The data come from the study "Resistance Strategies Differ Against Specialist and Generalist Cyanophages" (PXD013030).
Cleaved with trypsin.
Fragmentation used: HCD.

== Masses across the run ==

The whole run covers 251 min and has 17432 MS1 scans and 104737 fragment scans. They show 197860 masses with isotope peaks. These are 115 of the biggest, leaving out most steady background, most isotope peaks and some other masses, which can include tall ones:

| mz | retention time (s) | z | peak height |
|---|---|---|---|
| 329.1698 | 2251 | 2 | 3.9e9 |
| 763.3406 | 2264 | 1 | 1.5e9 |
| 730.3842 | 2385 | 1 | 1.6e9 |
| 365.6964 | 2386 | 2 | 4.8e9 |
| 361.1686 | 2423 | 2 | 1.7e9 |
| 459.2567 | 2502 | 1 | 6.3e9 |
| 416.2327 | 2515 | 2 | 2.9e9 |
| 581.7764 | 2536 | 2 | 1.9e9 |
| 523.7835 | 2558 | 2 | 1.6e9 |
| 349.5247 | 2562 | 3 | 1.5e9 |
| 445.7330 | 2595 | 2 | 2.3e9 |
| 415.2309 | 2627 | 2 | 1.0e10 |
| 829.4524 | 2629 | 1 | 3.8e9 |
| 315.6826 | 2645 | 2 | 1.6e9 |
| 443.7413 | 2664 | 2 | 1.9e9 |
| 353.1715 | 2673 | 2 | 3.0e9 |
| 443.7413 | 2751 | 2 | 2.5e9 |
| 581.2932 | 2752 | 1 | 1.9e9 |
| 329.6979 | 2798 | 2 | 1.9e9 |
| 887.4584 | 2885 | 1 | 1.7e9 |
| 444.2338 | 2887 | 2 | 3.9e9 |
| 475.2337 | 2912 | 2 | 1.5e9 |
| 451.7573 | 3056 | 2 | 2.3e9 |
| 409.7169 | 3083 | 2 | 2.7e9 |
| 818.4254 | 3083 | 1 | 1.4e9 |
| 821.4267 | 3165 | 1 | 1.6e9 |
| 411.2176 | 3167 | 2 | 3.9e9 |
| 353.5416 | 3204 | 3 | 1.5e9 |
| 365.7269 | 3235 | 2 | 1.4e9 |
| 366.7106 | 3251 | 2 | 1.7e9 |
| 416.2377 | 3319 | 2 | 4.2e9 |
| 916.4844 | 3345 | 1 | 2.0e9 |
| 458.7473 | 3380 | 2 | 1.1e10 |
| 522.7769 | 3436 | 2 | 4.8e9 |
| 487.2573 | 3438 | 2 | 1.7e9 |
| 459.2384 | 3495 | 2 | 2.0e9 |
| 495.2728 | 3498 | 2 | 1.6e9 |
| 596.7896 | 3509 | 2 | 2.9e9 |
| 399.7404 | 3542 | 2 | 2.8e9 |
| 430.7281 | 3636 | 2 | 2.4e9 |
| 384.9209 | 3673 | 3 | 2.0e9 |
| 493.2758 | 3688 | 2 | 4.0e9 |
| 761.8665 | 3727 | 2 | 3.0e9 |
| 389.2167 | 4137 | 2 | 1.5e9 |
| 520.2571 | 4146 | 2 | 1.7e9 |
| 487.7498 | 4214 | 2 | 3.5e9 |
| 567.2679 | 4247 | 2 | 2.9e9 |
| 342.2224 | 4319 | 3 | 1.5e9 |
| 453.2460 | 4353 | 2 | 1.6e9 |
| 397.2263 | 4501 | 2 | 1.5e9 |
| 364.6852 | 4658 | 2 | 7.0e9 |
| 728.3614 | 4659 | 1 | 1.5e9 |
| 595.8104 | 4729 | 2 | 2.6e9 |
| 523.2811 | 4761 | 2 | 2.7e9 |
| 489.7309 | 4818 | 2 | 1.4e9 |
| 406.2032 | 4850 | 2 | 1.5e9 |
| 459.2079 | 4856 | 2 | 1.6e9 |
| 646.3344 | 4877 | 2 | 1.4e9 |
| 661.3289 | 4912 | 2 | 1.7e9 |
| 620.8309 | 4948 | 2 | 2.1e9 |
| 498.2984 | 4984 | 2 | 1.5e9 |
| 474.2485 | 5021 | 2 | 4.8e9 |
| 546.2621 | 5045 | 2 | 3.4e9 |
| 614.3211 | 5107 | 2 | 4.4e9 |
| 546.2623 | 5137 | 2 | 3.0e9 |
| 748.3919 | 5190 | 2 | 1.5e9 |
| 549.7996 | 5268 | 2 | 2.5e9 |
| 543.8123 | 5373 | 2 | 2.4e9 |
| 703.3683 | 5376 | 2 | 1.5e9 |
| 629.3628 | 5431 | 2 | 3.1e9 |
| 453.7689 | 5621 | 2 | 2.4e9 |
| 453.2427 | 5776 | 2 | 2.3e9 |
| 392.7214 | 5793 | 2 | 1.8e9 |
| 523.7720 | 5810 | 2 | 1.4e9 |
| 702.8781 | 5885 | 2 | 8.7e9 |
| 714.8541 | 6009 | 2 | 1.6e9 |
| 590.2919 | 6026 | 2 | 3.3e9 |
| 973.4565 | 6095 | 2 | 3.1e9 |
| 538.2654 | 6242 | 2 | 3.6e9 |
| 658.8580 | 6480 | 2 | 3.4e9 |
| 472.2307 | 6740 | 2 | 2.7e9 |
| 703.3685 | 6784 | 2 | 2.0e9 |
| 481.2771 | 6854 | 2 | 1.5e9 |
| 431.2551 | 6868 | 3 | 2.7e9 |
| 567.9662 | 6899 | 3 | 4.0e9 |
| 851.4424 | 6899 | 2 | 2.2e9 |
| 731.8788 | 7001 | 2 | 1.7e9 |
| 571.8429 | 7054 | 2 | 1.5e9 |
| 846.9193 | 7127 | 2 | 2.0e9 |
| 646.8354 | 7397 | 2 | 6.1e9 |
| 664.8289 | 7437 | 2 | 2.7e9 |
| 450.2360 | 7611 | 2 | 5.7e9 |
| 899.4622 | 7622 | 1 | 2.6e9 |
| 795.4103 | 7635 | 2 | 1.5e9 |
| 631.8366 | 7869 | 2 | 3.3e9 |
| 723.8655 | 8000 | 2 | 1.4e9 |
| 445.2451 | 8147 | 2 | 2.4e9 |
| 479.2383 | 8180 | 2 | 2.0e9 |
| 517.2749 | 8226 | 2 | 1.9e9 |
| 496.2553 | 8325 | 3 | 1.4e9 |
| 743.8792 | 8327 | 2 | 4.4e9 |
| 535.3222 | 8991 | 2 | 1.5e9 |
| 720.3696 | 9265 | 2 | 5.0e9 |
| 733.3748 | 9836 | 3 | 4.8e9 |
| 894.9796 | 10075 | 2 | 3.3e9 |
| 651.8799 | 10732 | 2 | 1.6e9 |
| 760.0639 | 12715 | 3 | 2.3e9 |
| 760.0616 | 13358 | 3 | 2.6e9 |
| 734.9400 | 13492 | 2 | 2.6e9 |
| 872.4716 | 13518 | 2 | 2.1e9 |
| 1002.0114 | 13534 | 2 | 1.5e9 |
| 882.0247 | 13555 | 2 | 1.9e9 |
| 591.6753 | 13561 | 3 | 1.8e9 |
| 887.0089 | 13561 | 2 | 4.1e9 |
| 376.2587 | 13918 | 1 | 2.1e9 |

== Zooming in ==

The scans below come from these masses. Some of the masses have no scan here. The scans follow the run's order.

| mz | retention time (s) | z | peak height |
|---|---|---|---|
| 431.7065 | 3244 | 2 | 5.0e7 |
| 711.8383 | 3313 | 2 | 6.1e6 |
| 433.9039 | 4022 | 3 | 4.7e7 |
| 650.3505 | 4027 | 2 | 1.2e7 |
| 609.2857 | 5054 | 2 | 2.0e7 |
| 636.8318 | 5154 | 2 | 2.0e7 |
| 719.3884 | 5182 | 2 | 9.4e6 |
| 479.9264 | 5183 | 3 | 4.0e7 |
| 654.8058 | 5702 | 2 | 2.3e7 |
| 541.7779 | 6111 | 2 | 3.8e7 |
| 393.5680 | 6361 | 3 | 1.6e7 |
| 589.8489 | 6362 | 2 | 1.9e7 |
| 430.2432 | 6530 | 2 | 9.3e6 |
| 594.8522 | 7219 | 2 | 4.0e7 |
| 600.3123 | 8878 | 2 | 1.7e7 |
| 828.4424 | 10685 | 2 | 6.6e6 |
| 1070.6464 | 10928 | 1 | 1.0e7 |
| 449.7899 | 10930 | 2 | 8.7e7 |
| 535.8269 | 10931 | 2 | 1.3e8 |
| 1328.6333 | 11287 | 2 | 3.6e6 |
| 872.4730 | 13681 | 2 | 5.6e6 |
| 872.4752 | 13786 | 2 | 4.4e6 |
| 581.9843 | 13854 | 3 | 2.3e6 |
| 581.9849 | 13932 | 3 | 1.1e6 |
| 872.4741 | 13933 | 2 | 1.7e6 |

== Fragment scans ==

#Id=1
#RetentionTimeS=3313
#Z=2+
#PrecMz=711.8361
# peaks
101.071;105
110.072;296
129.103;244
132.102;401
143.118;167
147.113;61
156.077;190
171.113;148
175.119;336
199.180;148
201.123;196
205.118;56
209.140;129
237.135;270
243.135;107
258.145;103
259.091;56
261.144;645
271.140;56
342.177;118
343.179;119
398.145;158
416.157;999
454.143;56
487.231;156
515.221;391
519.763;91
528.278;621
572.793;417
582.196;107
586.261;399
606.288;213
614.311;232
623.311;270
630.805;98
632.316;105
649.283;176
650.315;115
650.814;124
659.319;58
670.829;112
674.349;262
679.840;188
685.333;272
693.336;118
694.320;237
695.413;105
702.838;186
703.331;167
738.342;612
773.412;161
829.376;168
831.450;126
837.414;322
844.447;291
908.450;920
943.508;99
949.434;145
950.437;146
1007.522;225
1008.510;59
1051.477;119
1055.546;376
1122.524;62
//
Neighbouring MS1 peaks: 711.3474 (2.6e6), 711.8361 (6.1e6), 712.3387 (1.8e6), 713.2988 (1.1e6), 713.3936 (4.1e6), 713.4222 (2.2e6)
Candidates, best first: {"YDHVAVGTGTM[+15.9949]QK": "99%"}
Ions assigned:
ion	m/z
b3	416.157
y9	908.450
y7	738.342
y11^2	572.793
b5	586.261
b4	515.221
y8	837.414
H immonium	110.072
y9-64	844.447
b6	685.333
y7-64	674.349
y1-18	129.103
y10	1007.522
prec-64^2	679.840
prec-18^2	702.838
prec-17^2	703.331
y8-64	773.412
b3-18	398.145
a4	487.231
Q immonium	101.071
y2-17	258.145
y1	147.113
y10+i	1008.510

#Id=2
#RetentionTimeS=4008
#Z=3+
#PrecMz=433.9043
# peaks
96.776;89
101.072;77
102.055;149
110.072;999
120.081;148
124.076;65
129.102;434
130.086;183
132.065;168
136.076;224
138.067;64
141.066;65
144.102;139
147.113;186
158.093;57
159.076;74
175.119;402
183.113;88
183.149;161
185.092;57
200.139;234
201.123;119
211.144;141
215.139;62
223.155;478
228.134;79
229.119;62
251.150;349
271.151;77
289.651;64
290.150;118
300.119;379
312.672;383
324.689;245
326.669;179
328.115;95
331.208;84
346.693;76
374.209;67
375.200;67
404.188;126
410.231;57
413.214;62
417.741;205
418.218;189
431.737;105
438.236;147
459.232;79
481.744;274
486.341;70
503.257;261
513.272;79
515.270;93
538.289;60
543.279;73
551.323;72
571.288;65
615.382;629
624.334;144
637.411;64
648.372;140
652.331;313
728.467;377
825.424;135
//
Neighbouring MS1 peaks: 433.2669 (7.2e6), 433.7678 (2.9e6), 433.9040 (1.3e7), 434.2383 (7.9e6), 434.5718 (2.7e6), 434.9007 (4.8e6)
Candidates, best first: {"NRFPHPIYQK": "99%"}
Ions assigned:
ion	m/z
H immonium	110.072
y1-18	129.102
b5	652.331
y5^2	324.689
b3	418.218
y1	147.113
y1-17	130.086
b5^2	326.669
F immonium	120.081
y3	438.236
a5	624.334
y5	648.372
b7^2	431.737
b4	515.270
b8^2	513.272
Q immonium	101.072
b2	271.151
y4	551.323
int(PIY)	374.209
b6^2	375.200
int(RFPH)	538.289

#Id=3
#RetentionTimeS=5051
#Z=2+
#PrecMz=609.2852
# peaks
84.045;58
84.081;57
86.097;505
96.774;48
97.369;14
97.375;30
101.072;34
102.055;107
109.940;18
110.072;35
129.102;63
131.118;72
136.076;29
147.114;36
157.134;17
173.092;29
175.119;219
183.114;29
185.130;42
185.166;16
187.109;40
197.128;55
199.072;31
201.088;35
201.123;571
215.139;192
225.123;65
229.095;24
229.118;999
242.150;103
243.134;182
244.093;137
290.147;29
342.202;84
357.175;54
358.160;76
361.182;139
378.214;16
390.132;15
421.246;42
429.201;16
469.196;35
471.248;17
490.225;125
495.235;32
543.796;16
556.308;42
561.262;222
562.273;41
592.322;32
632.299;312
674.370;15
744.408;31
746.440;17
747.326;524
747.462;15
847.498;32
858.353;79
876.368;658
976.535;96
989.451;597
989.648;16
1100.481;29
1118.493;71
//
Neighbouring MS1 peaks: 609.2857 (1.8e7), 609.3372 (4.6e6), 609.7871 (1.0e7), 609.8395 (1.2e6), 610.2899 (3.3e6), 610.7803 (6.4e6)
Candidates, best first: {"VEIEDAAEADR": "99%"}
Ions assigned:
ion	m/z
b2	229.118
y8	876.368
y9	989.451
a2	201.123
y7	747.326
L/I immonium	86.097
y6	632.299
y5	561.262
y1	175.119
int(EI-28)	215.139
int(EI)	243.134
y3	361.182
y4	490.225
E immonium	102.055
b3	342.202
y8-18	858.353
int(IED)	358.160
y10	1118.493
int(EI-18)	225.123
E-18 immonium	84.045
y5+i	562.273
int(AE)	201.088
y9^2	495.235
int(AE-28)	173.092
y2	290.147
y10-18	1100.481
b4	471.248
int(IEDA)	429.201

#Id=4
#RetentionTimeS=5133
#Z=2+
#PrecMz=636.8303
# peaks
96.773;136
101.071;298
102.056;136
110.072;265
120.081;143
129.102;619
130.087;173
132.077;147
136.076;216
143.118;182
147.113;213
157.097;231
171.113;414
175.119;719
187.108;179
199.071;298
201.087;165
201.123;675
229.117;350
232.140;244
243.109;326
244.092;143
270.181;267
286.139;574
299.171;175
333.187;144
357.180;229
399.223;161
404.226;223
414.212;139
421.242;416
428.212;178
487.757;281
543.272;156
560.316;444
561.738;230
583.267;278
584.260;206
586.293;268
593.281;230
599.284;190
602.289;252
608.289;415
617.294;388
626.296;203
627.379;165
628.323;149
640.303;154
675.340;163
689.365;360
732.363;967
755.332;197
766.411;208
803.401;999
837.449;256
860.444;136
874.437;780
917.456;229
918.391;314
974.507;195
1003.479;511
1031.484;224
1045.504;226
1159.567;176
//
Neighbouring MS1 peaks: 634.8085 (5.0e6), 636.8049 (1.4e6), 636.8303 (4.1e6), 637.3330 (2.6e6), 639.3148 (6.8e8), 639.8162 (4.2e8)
Candidates, best first: {"IGVEAAGDGVATGR": "99%"}
Ions assigned:
ion	m/z
y9	803.401
y8	732.363
y10	874.437
y1	175.119
int(GVE)	286.139
y11	1003.479
y6	560.316
b2	171.113
b3	270.181
y2	232.140
int(GVEA)	357.180
y4	404.226
a2	143.118
y13	1159.567
y7	675.340
b4	399.223
prec-17^2	628.323
y3	333.187
int(AGD)	244.092
E immonium	102.056

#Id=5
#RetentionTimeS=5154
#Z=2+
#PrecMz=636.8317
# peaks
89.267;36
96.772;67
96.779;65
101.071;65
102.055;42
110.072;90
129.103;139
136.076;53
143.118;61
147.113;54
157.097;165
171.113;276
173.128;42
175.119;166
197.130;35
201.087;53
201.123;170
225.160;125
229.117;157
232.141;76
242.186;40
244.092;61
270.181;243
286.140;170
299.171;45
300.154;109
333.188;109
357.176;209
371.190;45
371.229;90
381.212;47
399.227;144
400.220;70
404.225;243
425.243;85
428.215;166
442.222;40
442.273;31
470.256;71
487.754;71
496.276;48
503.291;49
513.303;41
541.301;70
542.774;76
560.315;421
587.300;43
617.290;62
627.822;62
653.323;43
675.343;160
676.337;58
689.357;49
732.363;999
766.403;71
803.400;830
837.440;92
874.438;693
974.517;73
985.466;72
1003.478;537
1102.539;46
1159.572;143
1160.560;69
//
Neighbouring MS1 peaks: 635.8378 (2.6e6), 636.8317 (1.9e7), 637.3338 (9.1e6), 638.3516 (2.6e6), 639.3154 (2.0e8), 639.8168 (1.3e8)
The same precursor as scan 4 and at about the same time. Shared peaks include scan 4's y4, y6, y7, y8, y9, y10, y11 and y13.
Candidates, best first: {"IGVEAAGDGVATGR": "99%"}
Ions assigned:
ion	m/z
y8	732.363
y9	803.400
y10	874.438
y11	1003.478
y6	560.315
b2	171.113
b3	270.181
y4	404.225
int(GVEA)	357.176
int(GVE)	286.140
int(VE-28)	201.123
y1	175.119
int(GV)	157.097
y7	675.343
int(VE)	229.117
b4	399.227
y13	1159.572
int(GV-28)	129.103
y3	333.188
int(VEA)	300.154
a4	371.229
y12-18^2	542.774
y2	232.141
y11-18	985.466
b5	470.256
b6	541.301
y13+i	1160.560
prec-18^2	627.822
int(AGD)	244.092
a2	143.118
y7+i	676.337
int(EA)	201.087
y5	503.291
b4-18	381.212
y12	1102.539
int(VEAA)	371.190
E immonium	102.055
a6	513.303
a3	242.186

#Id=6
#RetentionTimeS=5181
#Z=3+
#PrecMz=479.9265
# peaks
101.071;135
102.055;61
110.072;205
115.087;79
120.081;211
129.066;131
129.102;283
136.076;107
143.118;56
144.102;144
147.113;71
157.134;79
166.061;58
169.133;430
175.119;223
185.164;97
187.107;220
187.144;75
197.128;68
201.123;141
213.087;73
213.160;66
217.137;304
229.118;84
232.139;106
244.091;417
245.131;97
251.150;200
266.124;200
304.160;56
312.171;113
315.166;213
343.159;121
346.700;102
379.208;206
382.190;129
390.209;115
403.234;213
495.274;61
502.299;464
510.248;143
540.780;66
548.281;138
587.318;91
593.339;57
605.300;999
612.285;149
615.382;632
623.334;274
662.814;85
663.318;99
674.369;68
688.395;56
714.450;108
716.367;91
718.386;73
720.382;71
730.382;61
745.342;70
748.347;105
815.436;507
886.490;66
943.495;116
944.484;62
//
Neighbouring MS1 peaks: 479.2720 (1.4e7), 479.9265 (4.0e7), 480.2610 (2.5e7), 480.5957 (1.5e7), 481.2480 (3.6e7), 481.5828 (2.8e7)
Candidates, best first: {"IMIHQPLGGTSQR": "99%"}
Ions assigned:
ion	m/z
y6	605.300
y8	815.436
a2	217.137
b5	623.334
y1	175.119
int(IHQ)	379.208
H immonium	110.072
int(MIHQ)	510.248
y5	548.281
Q immonium	101.071
int(MIH)	382.190
y9	943.495
y3	390.209
b5^2	312.171
b2	245.131
y7	718.386
b6	720.382
y10^2	540.780
y9+i	944.484
b4	495.274

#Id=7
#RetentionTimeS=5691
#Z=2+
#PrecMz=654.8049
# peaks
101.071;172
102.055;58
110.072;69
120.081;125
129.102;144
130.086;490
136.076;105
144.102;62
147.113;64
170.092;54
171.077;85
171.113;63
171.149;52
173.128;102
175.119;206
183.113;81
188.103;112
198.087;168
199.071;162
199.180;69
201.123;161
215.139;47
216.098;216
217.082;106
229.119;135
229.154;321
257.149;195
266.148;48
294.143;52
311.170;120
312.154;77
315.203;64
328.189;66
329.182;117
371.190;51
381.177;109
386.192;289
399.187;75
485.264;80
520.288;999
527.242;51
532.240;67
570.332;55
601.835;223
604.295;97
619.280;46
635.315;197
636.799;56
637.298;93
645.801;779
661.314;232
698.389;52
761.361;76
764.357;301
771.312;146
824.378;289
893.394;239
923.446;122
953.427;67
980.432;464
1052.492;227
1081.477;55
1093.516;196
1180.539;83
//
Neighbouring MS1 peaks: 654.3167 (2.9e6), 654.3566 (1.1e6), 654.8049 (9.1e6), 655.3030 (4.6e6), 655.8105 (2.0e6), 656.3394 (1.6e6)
Candidates, best first: {"QSLSEEDPTFR": "99%"}
Ions assigned:
ion	m/z
y4	520.288
prec-18^2	645.801
y8	980.432
y6	764.357
y7	893.394
b2	216.098
y1	175.119
y5	635.315
y9	1093.516
a1	101.071
b2-18	198.087
b2-17	199.071
int(SL)	201.123
b7-18	771.312
F immonium	120.081
b3-18	311.170
b3	329.182
a2	188.103
int(SE)	217.082
int(SL-28)	173.128
y10	1180.539
int(SL-18)	183.113
b3-17	312.154
b4-17	399.187
E immonium	102.055
b5-18	527.242

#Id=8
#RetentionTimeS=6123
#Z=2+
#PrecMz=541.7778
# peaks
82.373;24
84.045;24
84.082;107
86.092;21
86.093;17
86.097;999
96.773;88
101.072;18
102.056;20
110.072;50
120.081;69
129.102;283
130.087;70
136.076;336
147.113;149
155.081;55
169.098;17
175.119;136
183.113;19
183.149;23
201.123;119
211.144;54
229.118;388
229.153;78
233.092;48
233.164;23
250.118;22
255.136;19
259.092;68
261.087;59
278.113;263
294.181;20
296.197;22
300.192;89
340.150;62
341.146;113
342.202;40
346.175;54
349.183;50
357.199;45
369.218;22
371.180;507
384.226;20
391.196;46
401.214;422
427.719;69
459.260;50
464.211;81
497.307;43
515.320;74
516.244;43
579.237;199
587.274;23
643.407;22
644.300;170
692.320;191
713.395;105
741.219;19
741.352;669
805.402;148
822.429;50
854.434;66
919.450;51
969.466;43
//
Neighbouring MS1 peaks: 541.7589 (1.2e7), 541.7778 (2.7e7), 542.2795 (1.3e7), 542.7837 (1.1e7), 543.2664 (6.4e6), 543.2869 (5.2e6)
Candidates, best first: {"IDLPGADPER": "99%"}
Ions assigned:
ion	m/z
L/I immonium	86.097
y7	741.352
y7^2	371.180
y3	401.214
b2	229.118
y6	644.300
y1	175.119
a2	201.123
int(PGAD)	341.146
y8^2	427.719
y8	854.434
int(PG)	155.081
int(LP)	211.144
y4	516.244
y9	969.466
b3	342.202
E-18 immonium	84.045
y5	587.274
int(LP-28)	183.149
E immonium	102.056

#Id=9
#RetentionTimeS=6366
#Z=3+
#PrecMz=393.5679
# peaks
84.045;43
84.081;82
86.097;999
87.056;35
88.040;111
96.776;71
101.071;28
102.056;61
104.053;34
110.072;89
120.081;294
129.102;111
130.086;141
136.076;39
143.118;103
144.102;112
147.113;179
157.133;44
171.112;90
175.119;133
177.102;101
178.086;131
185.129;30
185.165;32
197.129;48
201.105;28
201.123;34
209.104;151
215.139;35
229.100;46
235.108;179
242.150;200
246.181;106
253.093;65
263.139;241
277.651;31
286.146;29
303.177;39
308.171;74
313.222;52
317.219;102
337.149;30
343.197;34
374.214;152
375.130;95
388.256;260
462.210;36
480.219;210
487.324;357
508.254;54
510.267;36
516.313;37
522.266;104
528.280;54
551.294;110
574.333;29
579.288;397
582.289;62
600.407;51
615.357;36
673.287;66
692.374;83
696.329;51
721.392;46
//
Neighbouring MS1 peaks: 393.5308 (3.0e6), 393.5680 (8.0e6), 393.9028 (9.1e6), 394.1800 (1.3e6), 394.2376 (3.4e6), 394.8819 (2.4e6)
Candidates, best first: {"AHVGDVIVAAVK": "99%"}
Ions assigned:
ion	m/z
L/I immonium	86.097
b6	579.288
y5	487.324
y4	388.256
b5	480.219
int(VAA)	242.150
y1	147.113
b2	209.104
y1-17	130.086
y1-18	129.102
D immonium	88.040
a6	551.294
y2	246.181
int(VA-28)	143.118
y3	317.219
int(VA)	171.112
H immonium	110.072
b7	692.374
K-17 immonium	84.081
b3	308.171
y6	600.407
b5-18	462.210

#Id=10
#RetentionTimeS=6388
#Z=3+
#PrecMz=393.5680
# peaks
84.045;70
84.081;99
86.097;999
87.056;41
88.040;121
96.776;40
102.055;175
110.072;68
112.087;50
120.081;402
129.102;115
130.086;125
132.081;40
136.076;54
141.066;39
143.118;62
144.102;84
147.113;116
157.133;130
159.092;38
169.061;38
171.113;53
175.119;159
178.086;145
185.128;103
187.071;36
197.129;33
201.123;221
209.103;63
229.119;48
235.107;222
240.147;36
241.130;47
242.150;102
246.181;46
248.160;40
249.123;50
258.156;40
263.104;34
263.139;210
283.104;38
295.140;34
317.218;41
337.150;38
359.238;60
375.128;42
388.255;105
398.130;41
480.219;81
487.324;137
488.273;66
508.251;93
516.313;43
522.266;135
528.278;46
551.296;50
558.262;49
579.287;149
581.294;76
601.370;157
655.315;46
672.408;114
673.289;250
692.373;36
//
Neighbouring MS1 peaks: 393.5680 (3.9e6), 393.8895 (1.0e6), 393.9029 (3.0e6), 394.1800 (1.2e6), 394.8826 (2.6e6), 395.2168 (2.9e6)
Same precursor as scan 9 and at about the same time. Shared peaks include scan 9's b5, b6, b7, y1, y2, y3, y4 and y5.
Candidates, best first: {"AHVGDVIVAAVK": "99%"}
Ions assigned:
ion	m/z
L/I immonium	86.097
b6	579.287
y5	487.324
y1-17	130.086
D immonium	88.040
y1	147.113
y1-18	129.102
y4	388.255
int(VAA)	242.150
K-17 immonium	84.081
b5	480.219
H immonium	110.072
b2	209.103
a6	551.296
y2	246.181
y3	317.218
b7	692.373

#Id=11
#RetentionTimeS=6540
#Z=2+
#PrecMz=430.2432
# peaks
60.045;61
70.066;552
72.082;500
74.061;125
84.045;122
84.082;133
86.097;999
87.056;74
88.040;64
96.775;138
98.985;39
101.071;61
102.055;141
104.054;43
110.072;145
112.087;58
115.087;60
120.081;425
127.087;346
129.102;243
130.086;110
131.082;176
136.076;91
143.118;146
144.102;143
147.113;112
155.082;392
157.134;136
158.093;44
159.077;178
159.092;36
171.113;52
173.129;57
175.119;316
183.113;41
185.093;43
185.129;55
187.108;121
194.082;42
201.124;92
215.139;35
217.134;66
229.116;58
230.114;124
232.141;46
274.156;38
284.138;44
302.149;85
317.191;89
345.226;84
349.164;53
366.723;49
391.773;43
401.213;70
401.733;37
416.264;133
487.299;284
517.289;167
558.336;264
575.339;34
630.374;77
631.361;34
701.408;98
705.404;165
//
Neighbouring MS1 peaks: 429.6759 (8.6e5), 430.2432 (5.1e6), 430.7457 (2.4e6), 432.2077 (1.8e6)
Candidates, best first: {"SAALGWVR": "80%", "other": "20%"}
Ions assigned:
ion	m/z
L/I immonium	86.097
V immonium	72.082
y1	175.119
b2	159.077
a2	131.082
y4	517.289
b3	230.114
y6	701.408
y5	630.374
a1	60.045
R-17 immonium	112.087
y1-17	158.093
W immonium	159.092

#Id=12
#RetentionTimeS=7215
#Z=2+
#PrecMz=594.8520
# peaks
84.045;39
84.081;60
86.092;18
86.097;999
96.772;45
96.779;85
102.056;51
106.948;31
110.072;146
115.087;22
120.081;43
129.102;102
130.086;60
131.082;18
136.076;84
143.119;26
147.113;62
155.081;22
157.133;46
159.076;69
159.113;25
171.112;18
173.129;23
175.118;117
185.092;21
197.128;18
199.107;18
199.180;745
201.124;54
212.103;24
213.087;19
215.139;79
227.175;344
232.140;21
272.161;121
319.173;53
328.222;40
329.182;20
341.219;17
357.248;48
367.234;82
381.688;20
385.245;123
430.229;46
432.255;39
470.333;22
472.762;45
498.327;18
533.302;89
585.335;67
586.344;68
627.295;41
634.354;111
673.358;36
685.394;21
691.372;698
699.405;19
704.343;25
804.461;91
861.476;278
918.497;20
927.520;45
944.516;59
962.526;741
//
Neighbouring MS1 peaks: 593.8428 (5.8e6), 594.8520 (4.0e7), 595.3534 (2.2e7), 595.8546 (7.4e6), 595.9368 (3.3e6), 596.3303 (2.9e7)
Candidates, best first: {"IITGIGTTLSGR": "99%"}
Ions assigned:
ion	m/z
L/I immonium	86.097
a2	199.180
y10	962.526
y7	691.372
b2	227.175
y9	861.476
b4	385.245
int(ITG)	272.161
y1	175.118
y6	634.354
y8	804.461
y5	533.302
b4-18	367.234
int(IT)	215.139
int(TG)	159.076
y10-18	944.516
int(LS)	201.124
y3	319.173
a4	357.248
y10-18^2	472.762
b3	328.222
y4	432.255
y7-18	673.358
int(GI-28)	143.119
int(LS-28)	173.129
a5	470.333
y2	232.140
int(TGIG)	329.182
int(IT-18)	197.128
int(TG-28)	131.082
int(GI)	171.112
b5	498.327

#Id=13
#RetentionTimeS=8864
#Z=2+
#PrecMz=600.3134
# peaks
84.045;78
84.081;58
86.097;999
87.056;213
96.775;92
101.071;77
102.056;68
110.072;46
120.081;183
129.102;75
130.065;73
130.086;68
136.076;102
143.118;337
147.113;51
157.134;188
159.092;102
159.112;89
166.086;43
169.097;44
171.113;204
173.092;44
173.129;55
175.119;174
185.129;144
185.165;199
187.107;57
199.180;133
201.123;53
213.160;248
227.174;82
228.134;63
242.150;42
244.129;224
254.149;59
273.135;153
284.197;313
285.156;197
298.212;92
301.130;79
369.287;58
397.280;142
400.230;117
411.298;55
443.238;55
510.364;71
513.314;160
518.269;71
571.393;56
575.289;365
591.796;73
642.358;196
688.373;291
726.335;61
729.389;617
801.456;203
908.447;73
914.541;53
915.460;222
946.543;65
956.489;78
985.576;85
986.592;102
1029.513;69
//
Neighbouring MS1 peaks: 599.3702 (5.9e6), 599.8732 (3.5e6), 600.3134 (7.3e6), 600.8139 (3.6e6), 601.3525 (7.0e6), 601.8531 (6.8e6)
Candidates, best first: {"GLNWSELRPQ": "99%"}
Ions assigned:
ion	m/z
L/I immonium	86.097
y6	729.389
a2	143.118
y2	244.129
y7	915.460
N immonium	87.056
b2	171.113
b3	285.156
y5	642.358
y4	513.314
int(NW-28)	273.135
y3	400.230
W immonium	159.092
int(NW)	301.130
E-18 immonium	84.045
b8	956.489
Q immonium	101.071
prec-17^2	591.796
b9-18^2	518.269
y8	1029.513
E immonium	102.056
int(LN)	228.134

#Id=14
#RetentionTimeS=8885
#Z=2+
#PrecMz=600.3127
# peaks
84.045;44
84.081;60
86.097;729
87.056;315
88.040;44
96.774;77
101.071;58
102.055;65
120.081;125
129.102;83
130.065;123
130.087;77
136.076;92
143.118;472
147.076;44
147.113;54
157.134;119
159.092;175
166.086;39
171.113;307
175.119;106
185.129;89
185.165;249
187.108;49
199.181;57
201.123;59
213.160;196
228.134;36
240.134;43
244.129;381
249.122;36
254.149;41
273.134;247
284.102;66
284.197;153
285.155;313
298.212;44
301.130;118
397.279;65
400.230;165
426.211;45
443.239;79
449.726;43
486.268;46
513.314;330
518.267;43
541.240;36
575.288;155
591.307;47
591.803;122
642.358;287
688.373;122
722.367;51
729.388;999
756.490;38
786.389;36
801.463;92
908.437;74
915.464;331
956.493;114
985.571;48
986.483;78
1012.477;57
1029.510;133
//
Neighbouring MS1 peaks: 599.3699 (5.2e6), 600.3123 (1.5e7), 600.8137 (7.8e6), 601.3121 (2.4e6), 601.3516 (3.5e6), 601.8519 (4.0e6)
Same precursor as scan 13 and at about the same time. Recurring here: scan 13's b8, y2, y3, y4, y5, y6, y7 and y8.
Candidates, best first: {"GLNWSELRPQ": "99%"}
Ions assigned:
ion	m/z
y6	729.388
L/I immonium	86.097
a2	143.118
y2	244.129
y7	915.464
y4	513.314
N immonium	87.056
b3	285.155
b2	171.113
y5	642.358
int(NW-28)	273.134
W immonium	159.092
y3	400.230
y8	1029.510
prec-17^2	591.803
int(NW)	301.130
b8	956.493
E immonium	102.055
Q immonium	101.071
y8-17	1012.477
prec-18^2	591.307
int(SELR)	486.268
E-18 immonium	84.045
y1	147.076
y7-17^2	449.726
b9-18^2	518.267
int(LN)	228.134
b5-17	541.240

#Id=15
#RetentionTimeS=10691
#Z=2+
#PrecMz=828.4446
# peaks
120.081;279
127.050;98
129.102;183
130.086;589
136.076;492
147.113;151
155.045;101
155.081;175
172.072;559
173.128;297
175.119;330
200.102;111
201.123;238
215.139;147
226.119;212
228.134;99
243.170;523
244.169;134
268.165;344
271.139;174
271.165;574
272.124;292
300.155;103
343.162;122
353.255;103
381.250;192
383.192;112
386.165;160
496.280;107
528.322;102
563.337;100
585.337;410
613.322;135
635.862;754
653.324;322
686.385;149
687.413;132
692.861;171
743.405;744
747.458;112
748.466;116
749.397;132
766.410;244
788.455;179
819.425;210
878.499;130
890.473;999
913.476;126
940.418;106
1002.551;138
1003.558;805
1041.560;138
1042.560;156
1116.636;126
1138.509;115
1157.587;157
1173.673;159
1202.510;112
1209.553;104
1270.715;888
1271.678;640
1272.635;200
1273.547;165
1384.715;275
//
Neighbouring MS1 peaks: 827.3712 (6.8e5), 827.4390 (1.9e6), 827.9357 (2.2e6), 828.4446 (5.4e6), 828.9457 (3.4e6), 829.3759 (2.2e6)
Candidates, best first: {"GNVDPGLLFGTPEAIR": "99%"}
Ions assigned:
ion	m/z
y8	890.473
y12	1270.715
y9	1003.558
y12^2	635.862
y7	743.405
b2	172.072
y5	585.337
int(PGL)	268.165
y1	175.119
b7	653.324
F immonium	120.081
b8	766.410
int(PGLL)	381.250
int(PG)	155.081
b3	271.139
b4	386.165
y11	1173.673
y6	686.385
b9	913.476
y10	1116.636
int(DPGL)	383.192
int(PGLLF)	528.322
b2-17	155.045

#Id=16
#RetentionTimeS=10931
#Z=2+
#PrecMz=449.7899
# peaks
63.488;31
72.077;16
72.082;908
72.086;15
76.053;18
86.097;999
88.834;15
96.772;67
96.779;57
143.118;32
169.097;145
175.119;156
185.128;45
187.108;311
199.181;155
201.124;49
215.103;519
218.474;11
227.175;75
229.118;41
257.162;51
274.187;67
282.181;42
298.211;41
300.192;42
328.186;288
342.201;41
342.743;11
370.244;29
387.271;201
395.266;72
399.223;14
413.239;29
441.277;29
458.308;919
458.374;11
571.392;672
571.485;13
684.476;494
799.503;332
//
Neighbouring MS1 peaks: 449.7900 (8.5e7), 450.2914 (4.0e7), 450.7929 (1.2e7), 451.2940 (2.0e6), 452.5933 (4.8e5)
Candidates, best first: {"DLVLAIVR": "99%"}
Ions assigned:
ion	m/z
L/I immonium	86.097
y4	458.308
V immonium	72.082
y5	571.392
b3	328.186
y3	387.271
y1	175.119
y2	274.187
y2-17	257.162
a2	201.124
int(LA)	185.128
a3	300.192
b2	229.118
int(LAI)	298.211
y3-17	370.244

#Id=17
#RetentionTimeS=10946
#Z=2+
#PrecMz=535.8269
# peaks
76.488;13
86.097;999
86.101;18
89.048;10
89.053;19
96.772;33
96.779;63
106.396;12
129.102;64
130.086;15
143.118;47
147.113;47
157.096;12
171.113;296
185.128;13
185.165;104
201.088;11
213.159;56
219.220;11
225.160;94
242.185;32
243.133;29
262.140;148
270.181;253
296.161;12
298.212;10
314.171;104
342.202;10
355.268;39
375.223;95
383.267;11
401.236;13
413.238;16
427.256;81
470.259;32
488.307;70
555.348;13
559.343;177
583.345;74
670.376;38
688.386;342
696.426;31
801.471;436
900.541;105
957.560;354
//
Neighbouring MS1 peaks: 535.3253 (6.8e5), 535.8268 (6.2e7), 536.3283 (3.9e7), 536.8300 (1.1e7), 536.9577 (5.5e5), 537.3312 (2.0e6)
Candidates, best first: {"IGVLEALIDK": "99%"}
Ions assigned:
ion	m/z
L/I immonium	86.097
y7	801.471
y9	957.560
y6	688.386
b2	171.113
b3	270.181
y5	559.343
y2	262.140
y8	900.541
int(VL-28)	185.165
int(LEA)	314.171
y3	375.223
int(LEAL)	427.256
b6	583.345
y4	488.307
y1-18	129.102
int(VL)	213.159
a2	143.118
y1	147.113
a4	355.268
y6-18	670.376
a3	242.185
b7	696.426
int(LE)	243.133
int(VLEA)	413.238
y1-17	130.086
int(AL)	185.128
a6	555.348
y7^2	401.236
int(GV)	157.096
int(LEA-18)	296.161
int(EA)	201.088
b4	383.267
int(VLE)	342.202
int(ALI)	298.212

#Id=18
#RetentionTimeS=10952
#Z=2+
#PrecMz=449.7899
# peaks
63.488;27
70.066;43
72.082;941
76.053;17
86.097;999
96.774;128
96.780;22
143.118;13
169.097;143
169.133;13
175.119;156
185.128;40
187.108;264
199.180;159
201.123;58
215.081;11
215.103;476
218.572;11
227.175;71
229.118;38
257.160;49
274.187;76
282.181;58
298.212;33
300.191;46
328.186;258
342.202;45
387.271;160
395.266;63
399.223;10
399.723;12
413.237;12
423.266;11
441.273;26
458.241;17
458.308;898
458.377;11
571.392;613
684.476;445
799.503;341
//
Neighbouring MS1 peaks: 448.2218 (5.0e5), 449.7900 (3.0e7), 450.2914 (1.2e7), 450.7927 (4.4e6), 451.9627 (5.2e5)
Same precursor as scan 16 and at about the same time. Shared peaks include that scan's b2, b3, y1, y2, y3, y4 and y5.
Candidates, best first: {"DLVLAIVR": "99%"}
Ions assigned:
ion	m/z
L/I immonium	86.097
V immonium	72.082
y4	458.308
y5	571.392
b3	328.186
y3	387.271
y1	175.119
y2	274.187
a2	201.123
y2-17	257.160
a3	300.191
int(LA)	185.128
b2	229.118
int(LAI)	298.212
b4	441.273

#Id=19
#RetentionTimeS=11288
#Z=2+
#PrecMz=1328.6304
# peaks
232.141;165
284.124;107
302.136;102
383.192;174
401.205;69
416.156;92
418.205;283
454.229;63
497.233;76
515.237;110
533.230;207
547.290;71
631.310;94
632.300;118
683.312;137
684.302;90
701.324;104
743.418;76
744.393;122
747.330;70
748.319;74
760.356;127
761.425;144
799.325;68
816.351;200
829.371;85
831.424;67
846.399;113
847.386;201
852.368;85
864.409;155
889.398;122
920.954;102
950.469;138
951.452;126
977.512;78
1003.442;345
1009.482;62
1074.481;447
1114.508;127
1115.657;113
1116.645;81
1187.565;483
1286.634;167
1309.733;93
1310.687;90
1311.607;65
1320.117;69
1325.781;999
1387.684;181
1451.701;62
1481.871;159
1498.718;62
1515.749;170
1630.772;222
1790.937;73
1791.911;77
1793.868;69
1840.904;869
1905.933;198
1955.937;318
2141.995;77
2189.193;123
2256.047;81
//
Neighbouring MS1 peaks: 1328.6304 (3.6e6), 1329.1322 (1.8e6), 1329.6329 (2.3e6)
Candidates, best first: {"EATVNWDPIDQTVLANEQVDADGR": "99%"}
Ions assigned:
ion	m/z
y17	1840.904
y11	1187.565
y10	1074.481
y9	1003.442
y18	1955.937
y4	418.205
y15	1630.772
y5	533.230
b7	816.351
y13	1387.684
b4-18	383.192
y14	1515.749
y12	1286.634
y2	232.141
b6-18	683.312
y7	760.356
y8	889.398
y6	632.300
b3-18	284.124
b6	701.324
y17^2	920.954
b3	302.136
int(NWD)	416.156
b6-17	684.302
y20	2256.047
y19	2141.995
b5-18	497.233
prec-17^2	1320.117
b4	401.205
b7-17	799.325
int(PIDQ)	454.229
y14-17	1498.718

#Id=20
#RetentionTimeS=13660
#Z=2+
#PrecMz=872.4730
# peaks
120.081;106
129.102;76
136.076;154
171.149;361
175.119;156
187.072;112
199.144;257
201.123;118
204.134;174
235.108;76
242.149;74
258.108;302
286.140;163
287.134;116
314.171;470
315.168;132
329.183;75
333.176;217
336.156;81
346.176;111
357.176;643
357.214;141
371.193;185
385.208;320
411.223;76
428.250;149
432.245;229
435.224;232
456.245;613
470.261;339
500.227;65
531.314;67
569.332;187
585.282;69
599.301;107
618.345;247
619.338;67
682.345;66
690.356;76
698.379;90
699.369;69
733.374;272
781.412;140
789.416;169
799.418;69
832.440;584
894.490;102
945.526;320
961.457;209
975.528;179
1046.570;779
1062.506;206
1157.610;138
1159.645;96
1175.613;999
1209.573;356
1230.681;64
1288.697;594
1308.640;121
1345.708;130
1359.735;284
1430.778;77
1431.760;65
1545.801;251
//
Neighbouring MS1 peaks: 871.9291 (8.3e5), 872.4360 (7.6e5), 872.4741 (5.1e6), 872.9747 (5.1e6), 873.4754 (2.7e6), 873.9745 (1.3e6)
Candidates, best first: {"VVDAAIDTIIDSVVEGK": "99%"}
Ions assigned:
ion	m/z
y11	1175.613
int(VDAA)	357.176
b5	456.245
y12	1288.697
b3	314.171
a2	171.149
b4	385.208
int(DAA)	258.108
y13	1359.735
y7	733.374
b2	199.144
y15	1545.801
y6	618.345
y4	432.245
y3	333.176
b6	569.332
int(DAAI)	371.193
y2	204.134
int(VDA)	286.140
a5	428.250
a4	357.214
y11-18	1157.610
y3-18	315.168
int(DA)	187.072
y14	1430.778
y1-18	129.102
y6+i	619.338
y5	531.314
y14+i	1431.760

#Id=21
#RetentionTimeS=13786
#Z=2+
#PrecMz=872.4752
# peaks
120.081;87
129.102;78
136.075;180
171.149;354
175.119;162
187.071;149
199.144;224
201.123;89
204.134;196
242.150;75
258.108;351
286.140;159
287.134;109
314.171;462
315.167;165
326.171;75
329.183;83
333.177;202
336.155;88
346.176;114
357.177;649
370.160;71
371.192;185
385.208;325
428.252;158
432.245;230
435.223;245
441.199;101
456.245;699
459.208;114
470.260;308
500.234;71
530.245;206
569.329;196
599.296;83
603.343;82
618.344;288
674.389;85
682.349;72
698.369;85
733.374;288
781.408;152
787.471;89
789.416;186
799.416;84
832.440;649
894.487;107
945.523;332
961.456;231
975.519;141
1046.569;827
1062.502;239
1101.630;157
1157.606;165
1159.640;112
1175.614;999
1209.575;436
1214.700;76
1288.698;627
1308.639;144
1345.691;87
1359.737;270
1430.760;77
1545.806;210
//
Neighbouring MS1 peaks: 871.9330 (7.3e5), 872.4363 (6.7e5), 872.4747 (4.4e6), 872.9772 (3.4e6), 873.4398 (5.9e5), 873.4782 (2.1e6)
Same precursor as scan 20, but 2 min later. The peaks in common include that scan's y4, y6, y7, y11, y12, y13, y14 and y15.
Candidates, best first: {"VVDAAIDTIIDSVVEGK": "99%"}
Ions assigned:
ion	m/z
y11	1175.614
b5	456.245
int(VDAA)	357.177
y12	1288.698
b3	314.171
a2	171.149
int(DAA)	258.108
b4	385.208
y6	618.344
y7	733.374
y13	1359.737
y4	432.245
b2	199.144
y15	1545.806
y3	333.177
y2	204.134
b6	569.329
int(DAAI)	371.192
y3-18	315.167
y11-18	1157.606
int(VDA)	286.140
a5	428.252
int(DA)	187.071
y1-18	129.102
y14	1430.760

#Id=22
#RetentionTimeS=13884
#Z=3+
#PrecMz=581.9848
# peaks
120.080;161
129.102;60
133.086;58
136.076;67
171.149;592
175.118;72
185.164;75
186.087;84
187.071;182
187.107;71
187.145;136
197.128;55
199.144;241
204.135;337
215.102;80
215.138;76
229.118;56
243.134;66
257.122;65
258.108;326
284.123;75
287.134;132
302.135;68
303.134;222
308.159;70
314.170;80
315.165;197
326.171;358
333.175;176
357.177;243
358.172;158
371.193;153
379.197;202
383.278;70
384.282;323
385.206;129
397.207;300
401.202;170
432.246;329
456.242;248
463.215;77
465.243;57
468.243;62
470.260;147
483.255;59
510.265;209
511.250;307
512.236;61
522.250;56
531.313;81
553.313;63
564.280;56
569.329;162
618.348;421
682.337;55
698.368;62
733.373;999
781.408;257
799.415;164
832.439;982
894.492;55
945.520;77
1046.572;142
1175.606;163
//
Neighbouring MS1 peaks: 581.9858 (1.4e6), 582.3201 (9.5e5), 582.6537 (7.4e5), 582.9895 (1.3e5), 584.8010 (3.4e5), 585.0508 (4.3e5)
Same neutral mass as scan 20, in a different charge state, but 4 min later. Recurring here: scan 20's b6, y2, y3, y4, y5, y6, y7 and y11.
Candidates, best first: {"VVDAAIDTIIDSVVEGK": "99%"}
Ions assigned:
ion	m/z
y7	733.373
a2	171.149
y6	618.348
y2	204.135
y4	432.246
int(DAA)	258.108
b5	456.242
int(VDAA)	357.177
b2	199.144
y3-18	315.165
y3	333.175
int(AIDT)	401.202
y11	1175.606
b6	569.329
int(DAAI)	371.193
b4	385.206
y5	531.313
b3	314.170
int(DSV-18)	284.123
y2-17	187.107
int(DSV)	302.135
y1-18	129.102

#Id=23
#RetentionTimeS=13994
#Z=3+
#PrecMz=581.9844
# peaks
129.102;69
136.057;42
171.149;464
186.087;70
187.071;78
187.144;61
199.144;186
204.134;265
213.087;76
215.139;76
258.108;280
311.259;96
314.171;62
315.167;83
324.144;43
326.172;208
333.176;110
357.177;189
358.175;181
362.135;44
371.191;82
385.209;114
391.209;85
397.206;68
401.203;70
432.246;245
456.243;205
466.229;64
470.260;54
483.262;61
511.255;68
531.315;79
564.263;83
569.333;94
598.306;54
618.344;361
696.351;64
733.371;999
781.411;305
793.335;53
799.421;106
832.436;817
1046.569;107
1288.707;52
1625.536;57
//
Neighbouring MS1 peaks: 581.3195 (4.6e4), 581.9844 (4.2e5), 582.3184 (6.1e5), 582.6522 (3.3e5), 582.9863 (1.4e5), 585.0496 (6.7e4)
Same neutral mass as scan 20, in a different charge state, but 6 min later. The peaks in common include that scan's b6, y2, y3, y4, y5, y6, y7 and y12.
Candidates, best first: {"VVDAAIDTIIDSVVEGK": "99%"}
Ions assigned:
ion	m/z
y7	733.371
a2	171.149
y6	618.344
int(DAA)	258.108
y2	204.134
y4	432.246
b5	456.243
int(VDAA)	357.177
b2	199.144
b4	385.209
y3	333.176
b6	569.333
y3-18	315.167
int(DAAI)	371.191
y5	531.315
int(DA)	187.071
int(TI)	215.139
int(AIDT)	401.203
y1-18	129.102
b3	314.171
int(TI-28)	187.144
y12	1288.707

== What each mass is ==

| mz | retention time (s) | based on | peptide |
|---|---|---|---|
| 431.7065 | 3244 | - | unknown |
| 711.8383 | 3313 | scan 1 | YDHVAVGTGTM[+15.9949]QK |
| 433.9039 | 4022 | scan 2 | NRFPHPIYQK |
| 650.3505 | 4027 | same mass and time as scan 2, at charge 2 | NRFPHPIYQK |
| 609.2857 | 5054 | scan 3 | VEIEDAAEADR |
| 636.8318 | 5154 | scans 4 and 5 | IGVEAAGDGVATGR |
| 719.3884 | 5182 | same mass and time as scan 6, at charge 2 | IMIHQPLGGTSQR |
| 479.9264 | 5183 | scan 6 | IMIHQPLGGTSQR |
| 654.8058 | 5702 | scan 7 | QSLSEEDPTFR |
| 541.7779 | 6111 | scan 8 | IDLPGADPER |
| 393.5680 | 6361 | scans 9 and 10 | AHVGDVIVAAVK |
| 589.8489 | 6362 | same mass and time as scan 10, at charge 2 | AHVGDVIVAAVK |
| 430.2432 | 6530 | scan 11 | SAALGWVR (uncertain) |
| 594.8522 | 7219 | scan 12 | IITGIGTTLSGR |
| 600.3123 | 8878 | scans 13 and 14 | GLNWSELRPQ |
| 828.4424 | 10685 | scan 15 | GNVDPGLLFGTPEAIR |
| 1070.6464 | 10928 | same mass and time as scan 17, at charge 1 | IGVLEALIDK |
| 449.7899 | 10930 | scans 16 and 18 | DLVLAIVR |
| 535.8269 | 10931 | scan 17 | IGVLEALIDK |
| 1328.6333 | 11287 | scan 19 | EATVNWDPIDQTVLANEQVDADGR |
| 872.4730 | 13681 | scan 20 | VVDAAIDTIIDSVVEGK |
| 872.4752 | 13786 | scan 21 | VVDAAIDTIIDSVVEGK |
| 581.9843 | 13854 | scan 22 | VVDAAIDTIIDSVVEGK |
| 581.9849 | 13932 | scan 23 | VVDAAIDTIIDSVVEGK |
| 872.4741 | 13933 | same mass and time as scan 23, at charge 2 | VVDAAIDTIIDSVVEGK |